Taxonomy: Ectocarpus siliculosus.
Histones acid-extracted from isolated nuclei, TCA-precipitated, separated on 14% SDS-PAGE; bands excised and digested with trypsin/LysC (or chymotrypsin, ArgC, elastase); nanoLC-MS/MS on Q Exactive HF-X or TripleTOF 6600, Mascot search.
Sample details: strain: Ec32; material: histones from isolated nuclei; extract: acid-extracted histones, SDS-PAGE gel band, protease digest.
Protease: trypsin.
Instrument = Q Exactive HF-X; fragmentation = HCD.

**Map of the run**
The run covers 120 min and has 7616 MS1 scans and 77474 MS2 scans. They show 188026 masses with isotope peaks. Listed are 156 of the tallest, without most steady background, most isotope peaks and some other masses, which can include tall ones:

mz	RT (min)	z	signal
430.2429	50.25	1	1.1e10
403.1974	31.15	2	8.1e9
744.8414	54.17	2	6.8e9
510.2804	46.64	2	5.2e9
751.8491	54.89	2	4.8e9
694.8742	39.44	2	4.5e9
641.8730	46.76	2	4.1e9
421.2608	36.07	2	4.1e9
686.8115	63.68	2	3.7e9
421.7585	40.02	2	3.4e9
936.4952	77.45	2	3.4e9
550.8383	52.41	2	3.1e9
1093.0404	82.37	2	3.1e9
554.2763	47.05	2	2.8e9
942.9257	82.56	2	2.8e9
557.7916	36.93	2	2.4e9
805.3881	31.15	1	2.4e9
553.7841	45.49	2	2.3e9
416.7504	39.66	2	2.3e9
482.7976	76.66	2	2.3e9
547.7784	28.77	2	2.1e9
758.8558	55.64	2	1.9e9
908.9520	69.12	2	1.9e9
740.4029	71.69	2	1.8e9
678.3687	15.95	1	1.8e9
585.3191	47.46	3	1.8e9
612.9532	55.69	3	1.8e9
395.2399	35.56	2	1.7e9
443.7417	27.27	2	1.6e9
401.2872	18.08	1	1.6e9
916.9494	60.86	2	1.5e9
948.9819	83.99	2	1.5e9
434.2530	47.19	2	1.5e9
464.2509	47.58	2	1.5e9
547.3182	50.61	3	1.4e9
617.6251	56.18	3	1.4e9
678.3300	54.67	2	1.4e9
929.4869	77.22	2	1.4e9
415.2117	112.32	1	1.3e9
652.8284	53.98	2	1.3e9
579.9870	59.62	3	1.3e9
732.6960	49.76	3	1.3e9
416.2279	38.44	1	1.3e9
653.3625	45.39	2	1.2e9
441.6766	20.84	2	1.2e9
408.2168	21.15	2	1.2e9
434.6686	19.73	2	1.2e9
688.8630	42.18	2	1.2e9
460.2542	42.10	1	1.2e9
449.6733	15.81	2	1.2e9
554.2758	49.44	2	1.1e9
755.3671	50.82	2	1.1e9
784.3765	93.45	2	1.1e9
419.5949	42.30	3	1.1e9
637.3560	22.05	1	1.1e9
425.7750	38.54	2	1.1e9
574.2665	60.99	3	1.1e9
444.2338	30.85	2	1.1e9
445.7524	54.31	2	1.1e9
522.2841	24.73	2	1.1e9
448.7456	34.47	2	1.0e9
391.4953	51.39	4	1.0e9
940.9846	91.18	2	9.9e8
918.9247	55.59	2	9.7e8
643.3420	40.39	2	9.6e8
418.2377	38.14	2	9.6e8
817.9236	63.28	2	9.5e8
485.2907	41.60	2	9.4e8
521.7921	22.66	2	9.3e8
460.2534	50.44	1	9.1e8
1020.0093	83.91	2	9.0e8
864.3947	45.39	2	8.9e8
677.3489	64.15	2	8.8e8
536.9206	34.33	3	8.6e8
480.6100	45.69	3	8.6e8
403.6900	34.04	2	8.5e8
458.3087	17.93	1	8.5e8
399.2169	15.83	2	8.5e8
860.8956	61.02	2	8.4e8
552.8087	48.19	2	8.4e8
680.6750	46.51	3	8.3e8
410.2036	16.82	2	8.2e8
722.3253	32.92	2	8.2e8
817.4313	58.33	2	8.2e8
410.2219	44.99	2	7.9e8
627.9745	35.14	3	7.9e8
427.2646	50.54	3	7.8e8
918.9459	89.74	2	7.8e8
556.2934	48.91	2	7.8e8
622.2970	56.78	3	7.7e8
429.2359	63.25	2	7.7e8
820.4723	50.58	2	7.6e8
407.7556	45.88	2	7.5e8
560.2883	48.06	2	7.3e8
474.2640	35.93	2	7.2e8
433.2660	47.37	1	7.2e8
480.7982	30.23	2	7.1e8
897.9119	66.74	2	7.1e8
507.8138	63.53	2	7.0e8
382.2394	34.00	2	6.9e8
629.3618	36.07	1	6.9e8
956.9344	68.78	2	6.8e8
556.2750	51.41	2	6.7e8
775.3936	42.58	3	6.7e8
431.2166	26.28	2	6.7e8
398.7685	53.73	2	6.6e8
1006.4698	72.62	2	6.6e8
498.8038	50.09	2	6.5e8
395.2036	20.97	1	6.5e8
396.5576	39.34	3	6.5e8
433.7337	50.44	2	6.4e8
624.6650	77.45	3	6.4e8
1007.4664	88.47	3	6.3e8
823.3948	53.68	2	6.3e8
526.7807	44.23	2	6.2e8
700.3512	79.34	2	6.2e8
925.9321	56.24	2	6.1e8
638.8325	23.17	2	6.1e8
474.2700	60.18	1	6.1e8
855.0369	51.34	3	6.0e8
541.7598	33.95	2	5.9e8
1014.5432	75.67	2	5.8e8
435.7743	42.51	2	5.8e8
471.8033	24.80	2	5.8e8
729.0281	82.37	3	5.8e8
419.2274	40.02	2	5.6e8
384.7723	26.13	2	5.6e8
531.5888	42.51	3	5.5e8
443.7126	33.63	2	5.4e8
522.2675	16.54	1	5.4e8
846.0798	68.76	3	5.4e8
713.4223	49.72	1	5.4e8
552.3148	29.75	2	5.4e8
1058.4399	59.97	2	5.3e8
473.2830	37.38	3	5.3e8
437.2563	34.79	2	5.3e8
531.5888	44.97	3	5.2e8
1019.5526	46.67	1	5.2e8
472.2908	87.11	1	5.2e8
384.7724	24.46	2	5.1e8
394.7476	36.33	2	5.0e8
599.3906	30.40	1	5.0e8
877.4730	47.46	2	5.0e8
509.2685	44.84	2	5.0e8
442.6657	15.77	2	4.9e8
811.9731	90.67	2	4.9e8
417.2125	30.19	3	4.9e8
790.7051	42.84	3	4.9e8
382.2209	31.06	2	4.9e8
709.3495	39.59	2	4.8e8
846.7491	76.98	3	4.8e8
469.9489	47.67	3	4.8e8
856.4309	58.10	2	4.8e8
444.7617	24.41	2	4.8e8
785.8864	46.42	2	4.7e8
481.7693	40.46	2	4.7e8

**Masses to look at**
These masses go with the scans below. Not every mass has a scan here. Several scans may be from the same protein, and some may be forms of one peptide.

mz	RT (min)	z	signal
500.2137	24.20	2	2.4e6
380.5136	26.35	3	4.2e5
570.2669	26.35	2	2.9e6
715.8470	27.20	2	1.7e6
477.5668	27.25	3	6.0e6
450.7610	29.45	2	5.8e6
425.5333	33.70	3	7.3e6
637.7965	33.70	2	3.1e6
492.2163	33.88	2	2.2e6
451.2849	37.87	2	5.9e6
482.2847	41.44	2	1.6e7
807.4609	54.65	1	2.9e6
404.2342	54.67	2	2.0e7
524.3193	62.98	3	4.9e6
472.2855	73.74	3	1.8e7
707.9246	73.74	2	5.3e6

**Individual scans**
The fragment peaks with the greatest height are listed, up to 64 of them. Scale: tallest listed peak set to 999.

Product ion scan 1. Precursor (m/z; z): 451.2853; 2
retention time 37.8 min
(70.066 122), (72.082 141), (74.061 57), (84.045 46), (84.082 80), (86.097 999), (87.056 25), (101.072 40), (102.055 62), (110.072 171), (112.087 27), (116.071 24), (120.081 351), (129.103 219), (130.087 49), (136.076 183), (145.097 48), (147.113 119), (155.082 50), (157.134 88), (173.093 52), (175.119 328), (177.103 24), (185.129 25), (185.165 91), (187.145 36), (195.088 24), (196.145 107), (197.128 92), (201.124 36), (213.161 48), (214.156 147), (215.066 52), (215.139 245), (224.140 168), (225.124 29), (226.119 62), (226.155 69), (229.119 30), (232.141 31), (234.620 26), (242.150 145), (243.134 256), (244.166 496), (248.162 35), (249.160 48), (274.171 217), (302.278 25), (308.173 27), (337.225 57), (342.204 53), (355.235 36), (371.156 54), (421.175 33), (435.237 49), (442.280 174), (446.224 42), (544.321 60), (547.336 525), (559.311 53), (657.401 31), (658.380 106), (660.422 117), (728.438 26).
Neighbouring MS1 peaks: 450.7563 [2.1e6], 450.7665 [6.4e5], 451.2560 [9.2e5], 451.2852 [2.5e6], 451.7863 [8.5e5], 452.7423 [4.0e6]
Shortlist:
1. QLIPFKR (confidence 65%)
Source protein: Large ribosomal subunit protein eL14 domain-containing protein (Esi_0118_0023, D7FI71), if the peptide is right
Interpreted peaks:
L/I immonium: 86.097
y4: 547.336
F immonium: 120.081
y1: 175.119
y4^2+: 274.171
precursor-H2O^2+: 442.280
b2-H2O: 224.140
a2: 214.156
b2: 242.150
P immonium: 70.066
y5: 660.422
K-NH3 immonium: 84.082
b3-H2O: 337.225
Q-NH3 immonium: 84.045
a1: 101.072
b3: 355.235
b2-NH3: 225.124
R-NH3 immonium: 112.087
Probable second peptide in the scan: LEVISDPK, charge 2, m/z 450.76; its peaks: y1 147.113, b2 243.134, y2 244.166, b3 342.204, y4 446.224, y5 559.311, y6 658.380

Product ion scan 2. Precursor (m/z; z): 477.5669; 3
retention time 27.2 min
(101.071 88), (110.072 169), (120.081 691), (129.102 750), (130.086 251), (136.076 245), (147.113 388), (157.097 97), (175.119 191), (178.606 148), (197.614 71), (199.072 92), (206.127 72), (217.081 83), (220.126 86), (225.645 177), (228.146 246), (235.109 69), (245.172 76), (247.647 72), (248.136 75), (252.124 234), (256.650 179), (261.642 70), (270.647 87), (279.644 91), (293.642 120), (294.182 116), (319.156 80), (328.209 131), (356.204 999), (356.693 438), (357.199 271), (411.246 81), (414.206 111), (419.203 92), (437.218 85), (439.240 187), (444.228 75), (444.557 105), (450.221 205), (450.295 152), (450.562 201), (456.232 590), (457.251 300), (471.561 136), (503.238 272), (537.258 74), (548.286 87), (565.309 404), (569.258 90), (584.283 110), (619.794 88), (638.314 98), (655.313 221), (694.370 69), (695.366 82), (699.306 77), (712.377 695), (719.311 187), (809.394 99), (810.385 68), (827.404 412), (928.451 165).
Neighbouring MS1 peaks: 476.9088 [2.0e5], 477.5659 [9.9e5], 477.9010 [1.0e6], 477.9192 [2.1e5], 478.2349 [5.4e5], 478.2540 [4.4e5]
Shortlist:
1. RAQM[Oxidation]TDFDRFK (confidence 99%)
Source protein: Large ribosomal subunit protein eL14 domain-containing protein (Esi_0118_0023, D7FI71)
Interpreted peaks:
b3: 356.204
y1-H2O: 129.102
y5: 712.377
F immonium: 120.081
precursor-CH4SO^3+: 456.232
y5^2+: 356.693
y6: 827.404
y4: 565.309
y1: 147.113
b4: 503.238
y1-NH3: 130.086
b2: 228.146
b4^2+: 252.124
b6-CH4SO: 655.313
b4-CH4SO: 439.240
b6: 719.311
y3^2+: 225.645
y7: 928.451
b3^2+: 178.606
precursor-H2O^3+: 471.561
a3: 328.209
b5-H2O^2+: 293.642
y2: 294.182
y6^2+: 414.206
y6-H2O: 809.394
int FDR: 419.203
int TD-H2O: 199.072
b9^2+: 569.258
Q immonium: 101.071
y4-NH3: 548.286
int TD: 217.081
y5-H2O: 694.370
y6-NH3: 810.385

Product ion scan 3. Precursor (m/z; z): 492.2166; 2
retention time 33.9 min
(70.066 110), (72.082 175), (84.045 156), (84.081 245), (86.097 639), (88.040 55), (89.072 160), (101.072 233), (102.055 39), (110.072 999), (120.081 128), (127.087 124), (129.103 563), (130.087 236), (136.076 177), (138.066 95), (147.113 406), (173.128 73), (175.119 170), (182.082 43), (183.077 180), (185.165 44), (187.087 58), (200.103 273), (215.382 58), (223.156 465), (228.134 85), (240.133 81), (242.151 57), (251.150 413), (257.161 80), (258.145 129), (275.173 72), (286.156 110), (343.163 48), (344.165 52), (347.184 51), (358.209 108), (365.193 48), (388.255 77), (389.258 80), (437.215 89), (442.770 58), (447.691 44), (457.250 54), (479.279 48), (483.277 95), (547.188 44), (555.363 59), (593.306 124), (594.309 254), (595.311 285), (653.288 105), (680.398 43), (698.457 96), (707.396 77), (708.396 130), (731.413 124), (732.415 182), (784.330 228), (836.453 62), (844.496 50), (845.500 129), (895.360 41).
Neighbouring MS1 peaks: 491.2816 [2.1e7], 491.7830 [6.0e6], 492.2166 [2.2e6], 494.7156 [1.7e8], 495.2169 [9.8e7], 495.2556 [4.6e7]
Shortlist:
1. AQMTDFDR (confidence 90%)
Source protein: Large ribosomal subunit protein eL14 domain-containing protein (Esi_0118_0023, D7FI71)
Interpreted peaks:
b2: 200.103
Q immonium: 101.072
y6: 784.330
b2-NH3: 183.077
y1: 175.119
Q-NH3 immonium: 84.045
F immonium: 120.081
y5: 653.288
y3: 437.215
D immonium: 88.040
y7-H2O^2+: 447.691
y7-NH3: 895.360

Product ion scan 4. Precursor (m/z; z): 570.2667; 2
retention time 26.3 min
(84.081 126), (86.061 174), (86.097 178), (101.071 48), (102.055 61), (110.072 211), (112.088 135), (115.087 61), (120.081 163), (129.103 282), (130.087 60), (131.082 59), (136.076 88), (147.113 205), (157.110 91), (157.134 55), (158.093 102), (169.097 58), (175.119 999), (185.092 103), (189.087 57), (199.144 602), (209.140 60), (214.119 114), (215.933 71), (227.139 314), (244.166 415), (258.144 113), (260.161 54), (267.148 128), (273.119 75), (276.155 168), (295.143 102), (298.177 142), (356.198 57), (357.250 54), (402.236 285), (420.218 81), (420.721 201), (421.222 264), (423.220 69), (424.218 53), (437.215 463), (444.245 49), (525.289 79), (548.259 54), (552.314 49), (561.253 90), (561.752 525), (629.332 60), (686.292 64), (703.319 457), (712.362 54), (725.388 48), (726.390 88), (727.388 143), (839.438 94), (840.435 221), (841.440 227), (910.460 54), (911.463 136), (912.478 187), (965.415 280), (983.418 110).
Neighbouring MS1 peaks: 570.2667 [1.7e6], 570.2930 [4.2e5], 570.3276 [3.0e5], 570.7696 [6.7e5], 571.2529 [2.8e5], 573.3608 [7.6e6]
Shortlist:
1. RAQMTDFDR (confidence 99%)
Source protein: Large ribosomal subunit protein eL14 domain-containing protein (Esi_0118_0023, D7FI71)
Interpreted peaks:
y1: 175.119
precursor-NH3^2+: 561.752
y3: 437.215
b6: 703.319
b8: 965.415
F immonium: 120.081
R-NH3 immonium: 112.088
y8: 983.418
y1-NH3: 158.093
y1-H2O: 157.110
y2-NH3: 273.119
b6-NH3: 686.292
Q immonium: 101.071

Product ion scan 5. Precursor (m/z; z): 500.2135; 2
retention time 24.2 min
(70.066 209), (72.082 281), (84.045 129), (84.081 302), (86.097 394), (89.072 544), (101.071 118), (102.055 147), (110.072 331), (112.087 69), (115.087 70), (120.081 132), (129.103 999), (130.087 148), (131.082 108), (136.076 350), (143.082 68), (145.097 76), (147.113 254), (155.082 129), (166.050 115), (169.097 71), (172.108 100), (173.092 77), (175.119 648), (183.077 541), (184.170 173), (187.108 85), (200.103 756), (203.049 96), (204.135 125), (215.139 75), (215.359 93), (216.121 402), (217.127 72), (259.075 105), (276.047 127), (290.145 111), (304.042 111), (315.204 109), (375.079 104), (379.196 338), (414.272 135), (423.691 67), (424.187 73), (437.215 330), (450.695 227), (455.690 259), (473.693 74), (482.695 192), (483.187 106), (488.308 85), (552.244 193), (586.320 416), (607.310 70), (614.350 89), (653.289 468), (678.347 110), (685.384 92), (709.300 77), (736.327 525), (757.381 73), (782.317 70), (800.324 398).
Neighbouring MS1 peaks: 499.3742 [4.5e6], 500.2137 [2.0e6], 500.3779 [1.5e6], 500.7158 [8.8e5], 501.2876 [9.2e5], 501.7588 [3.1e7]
Compared with scan 3, the neutral mass is about 15.99 Da heavier. Shared peaks include that scan's b2, y1, y3 and y5. Moved by the same mass: scan 3's y6 to 800.324.
Shortlist:
1. AQM[Oxidation]TDFDR (confidence 99%)
Source protein: Large ribosomal subunit protein eL14 domain-containing protein (Esi_0118_0023, D7FI71)
Interpreted peaks:
b2: 200.103
y1: 175.119
b2-NH3: 183.077
y6-CH4SO: 736.327
y5: 653.289
y6: 800.324
y3: 437.215
y7-H2O^2+: 455.690
y4: 552.244
F immonium: 120.081
Q-NH3 immonium: 84.045
Q immonium: 101.071
y2: 290.145
a2: 172.108
y6-H2O: 782.317
R-NH3 immonium: 112.087

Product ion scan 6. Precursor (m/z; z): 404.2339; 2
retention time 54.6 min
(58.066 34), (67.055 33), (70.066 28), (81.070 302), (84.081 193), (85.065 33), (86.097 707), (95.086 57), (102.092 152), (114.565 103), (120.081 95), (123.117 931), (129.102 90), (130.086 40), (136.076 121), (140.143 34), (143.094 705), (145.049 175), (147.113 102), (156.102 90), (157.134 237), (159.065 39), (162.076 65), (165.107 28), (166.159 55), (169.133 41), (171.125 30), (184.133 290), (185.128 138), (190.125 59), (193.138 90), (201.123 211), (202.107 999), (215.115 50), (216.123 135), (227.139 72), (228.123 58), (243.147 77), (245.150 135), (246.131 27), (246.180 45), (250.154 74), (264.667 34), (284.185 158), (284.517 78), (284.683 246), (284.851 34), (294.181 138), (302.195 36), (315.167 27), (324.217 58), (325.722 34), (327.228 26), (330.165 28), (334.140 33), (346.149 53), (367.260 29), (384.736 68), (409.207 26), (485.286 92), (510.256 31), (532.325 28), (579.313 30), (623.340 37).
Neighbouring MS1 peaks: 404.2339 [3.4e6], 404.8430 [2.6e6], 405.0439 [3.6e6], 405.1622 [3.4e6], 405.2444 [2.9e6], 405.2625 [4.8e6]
Shortlist:
1. LALTDFK (confidence 98%)
Source protein: Large ribosomal subunit protein eL14 domain-containing protein (Esi_0118_0023, D7FI71)
Interpreted peaks:
L/I immonium: 86.097
a2: 157.134
K-NH3 immonium: 84.081
y2: 294.181
b2: 185.128
y1: 147.113
F immonium: 120.081
y1-H2O: 129.102
y1-NH3: 130.086
y5: 623.340
y4: 510.256
y3: 409.207

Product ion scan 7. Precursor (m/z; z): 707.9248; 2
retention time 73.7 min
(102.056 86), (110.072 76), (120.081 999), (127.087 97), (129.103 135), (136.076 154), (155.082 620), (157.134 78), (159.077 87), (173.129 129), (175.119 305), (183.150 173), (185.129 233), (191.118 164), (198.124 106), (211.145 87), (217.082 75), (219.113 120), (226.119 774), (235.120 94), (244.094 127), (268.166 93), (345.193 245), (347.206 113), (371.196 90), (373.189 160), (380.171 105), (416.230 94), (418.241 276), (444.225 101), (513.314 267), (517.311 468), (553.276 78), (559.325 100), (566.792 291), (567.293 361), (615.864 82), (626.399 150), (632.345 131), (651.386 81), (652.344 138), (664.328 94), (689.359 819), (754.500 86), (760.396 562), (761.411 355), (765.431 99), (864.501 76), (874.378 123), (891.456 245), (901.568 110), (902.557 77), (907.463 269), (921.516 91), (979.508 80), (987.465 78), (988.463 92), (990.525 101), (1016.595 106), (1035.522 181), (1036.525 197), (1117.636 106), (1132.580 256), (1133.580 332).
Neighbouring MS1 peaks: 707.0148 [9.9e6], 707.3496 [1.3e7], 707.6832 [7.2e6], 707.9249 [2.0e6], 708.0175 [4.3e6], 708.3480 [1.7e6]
Relative to scan 6, this peptide measures about 607.38 Da heavier. Recurring here: that scan's b2. Shifted by that mass: scan 6's y1 to 754.500 (y6 here), y2 to 901.568 (y7 here), y3 to 1016.595 (y8 here), y4 to 1117.636 (y9 here).
Shortlist:
1. LALTDFKLPIQR (confidence 99%)
Source protein: Large ribosomal subunit protein eL14 domain-containing protein (Esi_0118_0023, D7FI71)
Interpreted peaks:
F immonium: 120.081
y1: 175.119
y4: 513.314
b2: 185.129
y5: 626.399
y7: 901.568
y8: 1016.595
y9: 1117.636
y9^2+: 559.325
y6: 754.500
y10^2+: 615.864
y11^2+: 651.386
a2: 157.134
Probable second peptide in the scan: ASETDQELLPGAFAGDVATAR, charge 3, m/z 707.01; its peaks: b2 159.077, y3 347.206, y4 418.241, y5 517.311, y7 689.359, y8 760.396, b8 874.378, y9 907.463, b9 987.465, y11 1035.522, y12 1132.580

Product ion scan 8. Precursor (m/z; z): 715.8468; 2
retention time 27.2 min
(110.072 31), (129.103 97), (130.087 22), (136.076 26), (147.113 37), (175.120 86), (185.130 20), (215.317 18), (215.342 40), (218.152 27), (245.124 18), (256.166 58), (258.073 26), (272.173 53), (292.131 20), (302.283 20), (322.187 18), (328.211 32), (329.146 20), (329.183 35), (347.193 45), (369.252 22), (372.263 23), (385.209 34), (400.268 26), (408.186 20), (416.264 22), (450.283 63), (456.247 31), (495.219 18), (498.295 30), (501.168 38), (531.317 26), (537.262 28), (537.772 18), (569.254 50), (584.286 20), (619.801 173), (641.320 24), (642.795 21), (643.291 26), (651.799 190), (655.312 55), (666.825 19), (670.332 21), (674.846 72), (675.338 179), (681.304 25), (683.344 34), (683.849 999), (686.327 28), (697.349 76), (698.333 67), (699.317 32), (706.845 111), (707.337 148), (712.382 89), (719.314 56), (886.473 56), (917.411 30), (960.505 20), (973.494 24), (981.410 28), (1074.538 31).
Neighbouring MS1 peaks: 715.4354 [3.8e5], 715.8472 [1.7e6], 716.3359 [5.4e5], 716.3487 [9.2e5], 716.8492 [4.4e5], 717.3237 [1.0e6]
The same neutral mass as scan 2, in a different charge state and at about the same time. Recurring here: that scan's b6, b9^2+, y1 and y5.
Shortlist:
1. RAQM[Oxidation]TDFDRFK (confidence 90%)
Source protein: Large ribosomal subunit protein eL14 domain-containing protein (Esi_0118_0023, D7FI71)
Interpreted peaks:
precursor-CH4SO^2+: 683.849
precursor-NH3^2+: 707.337
precursor-H2O^2+: 706.845
y1-H2O: 129.103
y5: 712.382
y3: 450.283
b6: 719.314
b9^2+: 569.254
y1: 147.113
a3: 328.211
b8-CH4SO: 917.411
b8: 981.410
b10^2+ iso1: 643.291
y1-NH3: 130.087
b10^2+: 642.795

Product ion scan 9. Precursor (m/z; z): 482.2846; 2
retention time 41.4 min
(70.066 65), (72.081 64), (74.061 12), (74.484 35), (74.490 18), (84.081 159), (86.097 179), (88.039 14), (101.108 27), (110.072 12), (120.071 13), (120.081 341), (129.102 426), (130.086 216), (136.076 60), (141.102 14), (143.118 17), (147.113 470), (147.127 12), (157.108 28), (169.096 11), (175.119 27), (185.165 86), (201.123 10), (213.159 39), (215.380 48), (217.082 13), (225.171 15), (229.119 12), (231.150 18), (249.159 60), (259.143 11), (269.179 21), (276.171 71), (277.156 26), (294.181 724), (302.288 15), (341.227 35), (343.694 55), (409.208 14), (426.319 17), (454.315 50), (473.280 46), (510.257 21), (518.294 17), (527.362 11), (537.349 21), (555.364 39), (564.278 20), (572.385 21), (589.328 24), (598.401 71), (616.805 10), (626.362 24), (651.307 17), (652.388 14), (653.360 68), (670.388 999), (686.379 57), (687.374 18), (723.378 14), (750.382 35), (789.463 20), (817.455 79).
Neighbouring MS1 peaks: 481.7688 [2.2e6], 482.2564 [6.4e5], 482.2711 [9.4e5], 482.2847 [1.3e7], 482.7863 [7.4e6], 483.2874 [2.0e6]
Relative to scan 6, the neutral mass is about 156.10 Da heavier. Recurring here: scan 6's y1, y2, y3 and y4. Shifted by that mass: scan 6's b2 to 341.227 (b3 here).
Shortlist:
1. RLALTDFK (confidence 99%)
Source protein: Large ribosomal subunit protein eL14 domain-containing protein (Esi_0118_0023, D7FI71)
Interpreted peaks:
b6: 670.388
y2: 294.181
y1: 147.113
y1-H2O: 129.102
F immonium: 120.081
y1-NH3: 130.086
L/I immonium: 86.097
K-NH3 immonium: 84.081
b7: 817.455
y2-H2O: 276.171
b6-NH3: 653.360
b4: 454.315
precursor-H2O^2+: 473.280
b5: 555.364
b3: 341.227
K immonium: 101.108
y2-NH3: 277.156
b5-H2O: 537.349
b5-H2O^2+: 269.179
y4: 510.257
a7: 789.463
a4: 426.319
D immonium: 88.039
y3: 409.208
int TD: 217.082
T immonium: 74.061

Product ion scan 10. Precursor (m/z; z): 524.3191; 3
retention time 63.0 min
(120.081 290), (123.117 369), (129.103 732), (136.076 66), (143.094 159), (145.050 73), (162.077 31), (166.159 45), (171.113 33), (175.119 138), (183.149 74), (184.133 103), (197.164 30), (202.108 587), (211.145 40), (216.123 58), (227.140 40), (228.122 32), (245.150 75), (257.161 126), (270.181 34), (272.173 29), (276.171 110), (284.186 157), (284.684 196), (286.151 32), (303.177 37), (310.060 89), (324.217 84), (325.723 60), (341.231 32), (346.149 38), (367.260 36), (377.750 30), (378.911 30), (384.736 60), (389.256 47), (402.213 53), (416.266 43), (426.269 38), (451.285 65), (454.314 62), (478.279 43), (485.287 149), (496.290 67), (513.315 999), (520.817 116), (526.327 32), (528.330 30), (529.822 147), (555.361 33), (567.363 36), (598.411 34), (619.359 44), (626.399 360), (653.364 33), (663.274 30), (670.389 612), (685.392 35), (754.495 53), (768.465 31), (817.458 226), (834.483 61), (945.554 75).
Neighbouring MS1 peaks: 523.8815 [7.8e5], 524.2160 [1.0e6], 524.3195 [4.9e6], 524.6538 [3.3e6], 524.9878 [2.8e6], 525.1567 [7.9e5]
Compared with scan 7, this peptide measures about 156.10 Da heavier. Shared peaks include that scan's y1, y4, y5 and y6. Shifted by that mass: that scan's b2 to 341.231 (b3 here).
Shortlist:
1. RLALTDFKLPIQR (confidence 99%)
Source protein: Large ribosomal subunit protein eL14 domain-containing protein (Esi_0118_0023, D7FI71)
Interpreted peaks:
y4: 513.315
b6: 670.389
y5: 626.399
F immonium: 120.081
b7: 817.458
b9^2+: 529.822
y1: 175.119
y4^2+: 257.161
b9-H2O^2+: 520.817
int FK: 276.171
b8: 945.554
int LP-CO: 183.149
y4-NH3: 496.290
y7^2+: 451.285
b4: 454.314
y6: 754.495
int FKL: 389.256
y3: 416.266
int LP: 211.145
y2: 303.177
b6-NH3: 653.364
b5: 555.361
b3: 341.231
y2-NH3: 286.151
y6^2+: 377.750

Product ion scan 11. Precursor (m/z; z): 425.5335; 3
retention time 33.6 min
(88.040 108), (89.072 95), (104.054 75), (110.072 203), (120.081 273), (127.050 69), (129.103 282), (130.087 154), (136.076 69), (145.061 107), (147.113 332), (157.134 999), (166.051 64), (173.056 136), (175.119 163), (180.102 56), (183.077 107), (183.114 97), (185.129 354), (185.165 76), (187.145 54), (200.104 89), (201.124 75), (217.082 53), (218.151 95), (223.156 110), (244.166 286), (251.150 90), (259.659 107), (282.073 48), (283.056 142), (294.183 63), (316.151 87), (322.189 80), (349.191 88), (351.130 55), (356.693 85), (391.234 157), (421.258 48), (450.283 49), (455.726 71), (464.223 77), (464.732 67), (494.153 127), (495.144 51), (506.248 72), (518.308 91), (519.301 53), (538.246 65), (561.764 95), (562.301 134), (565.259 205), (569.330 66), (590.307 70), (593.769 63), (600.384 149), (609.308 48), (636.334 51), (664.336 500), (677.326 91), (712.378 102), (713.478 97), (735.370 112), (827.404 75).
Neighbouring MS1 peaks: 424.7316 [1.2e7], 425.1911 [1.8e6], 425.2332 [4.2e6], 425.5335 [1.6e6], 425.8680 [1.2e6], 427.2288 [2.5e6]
Relative to scan 2, the neutral mass is about 156.10 Da lighter. The peaks in common include that scan's y1, y2, y5, y5^2+ and y6. Moved by the same mass: that scan's b3 to 200.104 (b2 here).
Shortlist:
1. AQM[Oxidation]TDFDRFK (confidence 99%)
Source protein: Large ribosomal subunit protein eL14 domain-containing protein (Esi_0118_0023, D7FI71)
Interpreted peaks:
y1: 147.113
y1-H2O: 129.103
F immonium: 120.081
y1-NH3: 130.087
D immonium: 88.040
b2-NH3: 183.077
y5: 712.378
b2: 200.104
y5^2+: 356.693
y6: 827.404
M immonium: 104.054
y8-CH4SO^2+: 506.248
y7-H2O^2+: 455.726
y7^2+: 464.732
y8^2+: 538.246
y2: 294.183
y9-NH3^2+: 593.769
y3: 450.283

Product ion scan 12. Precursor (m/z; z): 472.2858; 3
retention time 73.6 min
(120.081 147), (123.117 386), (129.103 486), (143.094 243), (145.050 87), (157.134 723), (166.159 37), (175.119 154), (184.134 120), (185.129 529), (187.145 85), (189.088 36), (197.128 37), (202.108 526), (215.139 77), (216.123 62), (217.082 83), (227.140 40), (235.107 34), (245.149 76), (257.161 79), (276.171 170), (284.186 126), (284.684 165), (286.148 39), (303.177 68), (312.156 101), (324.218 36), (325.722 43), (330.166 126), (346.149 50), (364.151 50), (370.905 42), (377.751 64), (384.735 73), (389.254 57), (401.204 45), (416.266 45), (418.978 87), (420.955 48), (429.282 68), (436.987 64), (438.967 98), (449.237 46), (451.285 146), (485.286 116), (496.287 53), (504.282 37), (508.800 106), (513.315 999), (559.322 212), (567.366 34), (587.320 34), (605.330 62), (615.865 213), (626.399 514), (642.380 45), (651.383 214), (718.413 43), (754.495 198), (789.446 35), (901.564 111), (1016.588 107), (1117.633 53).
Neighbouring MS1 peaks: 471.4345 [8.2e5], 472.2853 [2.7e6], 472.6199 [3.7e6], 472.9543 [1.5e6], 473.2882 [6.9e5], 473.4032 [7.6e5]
The same neutral mass as scan 7, in a different charge state and at about the same time. Shared peaks include that scan's y5, y6, y7, y8, y9, y9^2+, y10^2+ and y11^2+.
Shortlist:
1. LALTDFKLPIQR (confidence 99%)
Source protein: Large ribosomal subunit protein eL14 domain-containing protein (Esi_0118_0023, D7FI71)
Interpreted peaks:
y4: 513.315
a2: 157.134
b2: 185.129
y5: 626.399
y11^2+: 651.383
y10^2+: 615.865
y9^2+: 559.322
y6: 754.495
int FK: 276.171
y1: 175.119
F immonium: 120.081
y7^2+: 451.285
int LTD: 330.166
y7: 901.564
y8: 1016.588
y8^2+: 508.800
int LTD-H2O: 312.156
int LT-CO: 187.145
int TD: 217.082
y4^2+: 257.161
int LT: 215.139
y2: 303.177
y6^2+: 377.751
int FKL: 389.254
y9: 1117.633
y4-NH3: 496.287
int TDF: 364.151
y11-H2O^2+: 642.380
y3: 416.266
int ALTD: 401.204
y2-NH3: 286.148
int DFKL: 504.282
int LT-H2O: 197.128
int TD-CO: 189.088
b7: 789.446

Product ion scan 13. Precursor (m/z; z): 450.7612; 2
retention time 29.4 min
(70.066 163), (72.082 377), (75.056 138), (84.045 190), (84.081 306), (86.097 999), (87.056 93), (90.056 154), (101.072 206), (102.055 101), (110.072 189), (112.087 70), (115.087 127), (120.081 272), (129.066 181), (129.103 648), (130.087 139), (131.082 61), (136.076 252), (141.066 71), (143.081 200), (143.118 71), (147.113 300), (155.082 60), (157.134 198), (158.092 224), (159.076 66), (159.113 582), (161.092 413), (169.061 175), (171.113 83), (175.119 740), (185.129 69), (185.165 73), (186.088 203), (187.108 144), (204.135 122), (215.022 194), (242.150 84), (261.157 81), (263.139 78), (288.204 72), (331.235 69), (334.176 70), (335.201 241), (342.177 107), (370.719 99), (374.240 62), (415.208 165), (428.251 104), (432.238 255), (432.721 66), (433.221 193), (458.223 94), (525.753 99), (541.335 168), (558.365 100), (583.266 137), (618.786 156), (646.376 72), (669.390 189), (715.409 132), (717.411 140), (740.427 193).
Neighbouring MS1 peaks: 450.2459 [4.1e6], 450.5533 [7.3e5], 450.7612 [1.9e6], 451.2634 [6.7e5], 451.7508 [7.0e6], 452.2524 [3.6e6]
Shortlist:
1. KVAELQAAA (confidence 98%)
Source protein: Large ribosomal subunit protein eL14 domain-containing protein (Esi_0118_0023, D7FI71)
Interpreted peaks:
L/I immonium: 86.097
y2: 161.092
V immonium: 72.082
K-NH3 immonium: 84.081
b6^2+: 335.201
Q immonium: 101.072
y2-H2O: 143.081
b7: 740.427
E-H2O immonium: 84.045
b6: 669.390
b5: 541.335
y1: 90.056
y4-H2O: 342.177
b4: 428.251
E immonium: 102.055
b7^2+: 370.719

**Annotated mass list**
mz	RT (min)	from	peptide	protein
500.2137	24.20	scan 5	AQM[Oxidation]TDFDR	Large ribosomal subunit protein eL14 domain-containing protein (D7FI71)
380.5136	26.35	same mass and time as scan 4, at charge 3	RAQMTDFDR	Large ribosomal subunit protein eL14 domain-containing protein (D7FI71)
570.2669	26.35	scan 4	RAQMTDFDR	Large ribosomal subunit protein eL14 domain-containing protein (D7FI71)
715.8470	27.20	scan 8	RAQM[Oxidation]TDFDRFK	Large ribosomal subunit protein eL14 domain-containing protein (D7FI71)
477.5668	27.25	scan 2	RAQM[Oxidation]TDFDRFK	Large ribosomal subunit protein eL14 domain-containing protein (D7FI71)
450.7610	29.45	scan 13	KVAELQAAA	Large ribosomal subunit protein eL14 domain-containing protein (D7FI71)
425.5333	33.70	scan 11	AQM[Oxidation]TDFDRFK	Large ribosomal subunit protein eL14 domain-containing protein (D7FI71)
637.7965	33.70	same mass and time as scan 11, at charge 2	AQM[Oxidation]TDFDRFK	Large ribosomal subunit protein eL14 domain-containing protein (D7FI71)
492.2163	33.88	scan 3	AQMTDFDR	Large ribosomal subunit protein eL14 domain-containing protein (D7FI71)
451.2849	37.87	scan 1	QLIPFKR (uncertain)	Large ribosomal subunit protein eL14 domain-containing protein (D7FI71), if the peptide is right
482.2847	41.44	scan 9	RLALTDFK	Large ribosomal subunit protein eL14 domain-containing protein (D7FI71)
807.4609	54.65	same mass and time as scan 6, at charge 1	LALTDFK	Large ribosomal subunit protein eL14 domain-containing protein (D7FI71)
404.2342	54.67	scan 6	LALTDFK	Large ribosomal subunit protein eL14 domain-containing protein (D7FI71)
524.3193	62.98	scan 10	RLALTDFKLPIQR	Large ribosomal subunit protein eL14 domain-containing protein (D7FI71)
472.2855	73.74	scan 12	LALTDFKLPIQR	Large ribosomal subunit protein eL14 domain-containing protein (D7FI71)
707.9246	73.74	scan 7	LALTDFKLPIQR	Large ribosomal subunit protein eL14 domain-containing protein (D7FI71)

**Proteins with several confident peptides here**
- Scans 2, 3, 4, 5, 6, 7, 8, 9, 10, 11, 12 and 13: 9 peptides of Large ribosomal subunit protein eL14 domain-containing protein (Esi_0118_0023, D7FI71). These scans cover residues 54-66, 101-111 and 126-134 of its 134 residues. Scan 1 may belong here too.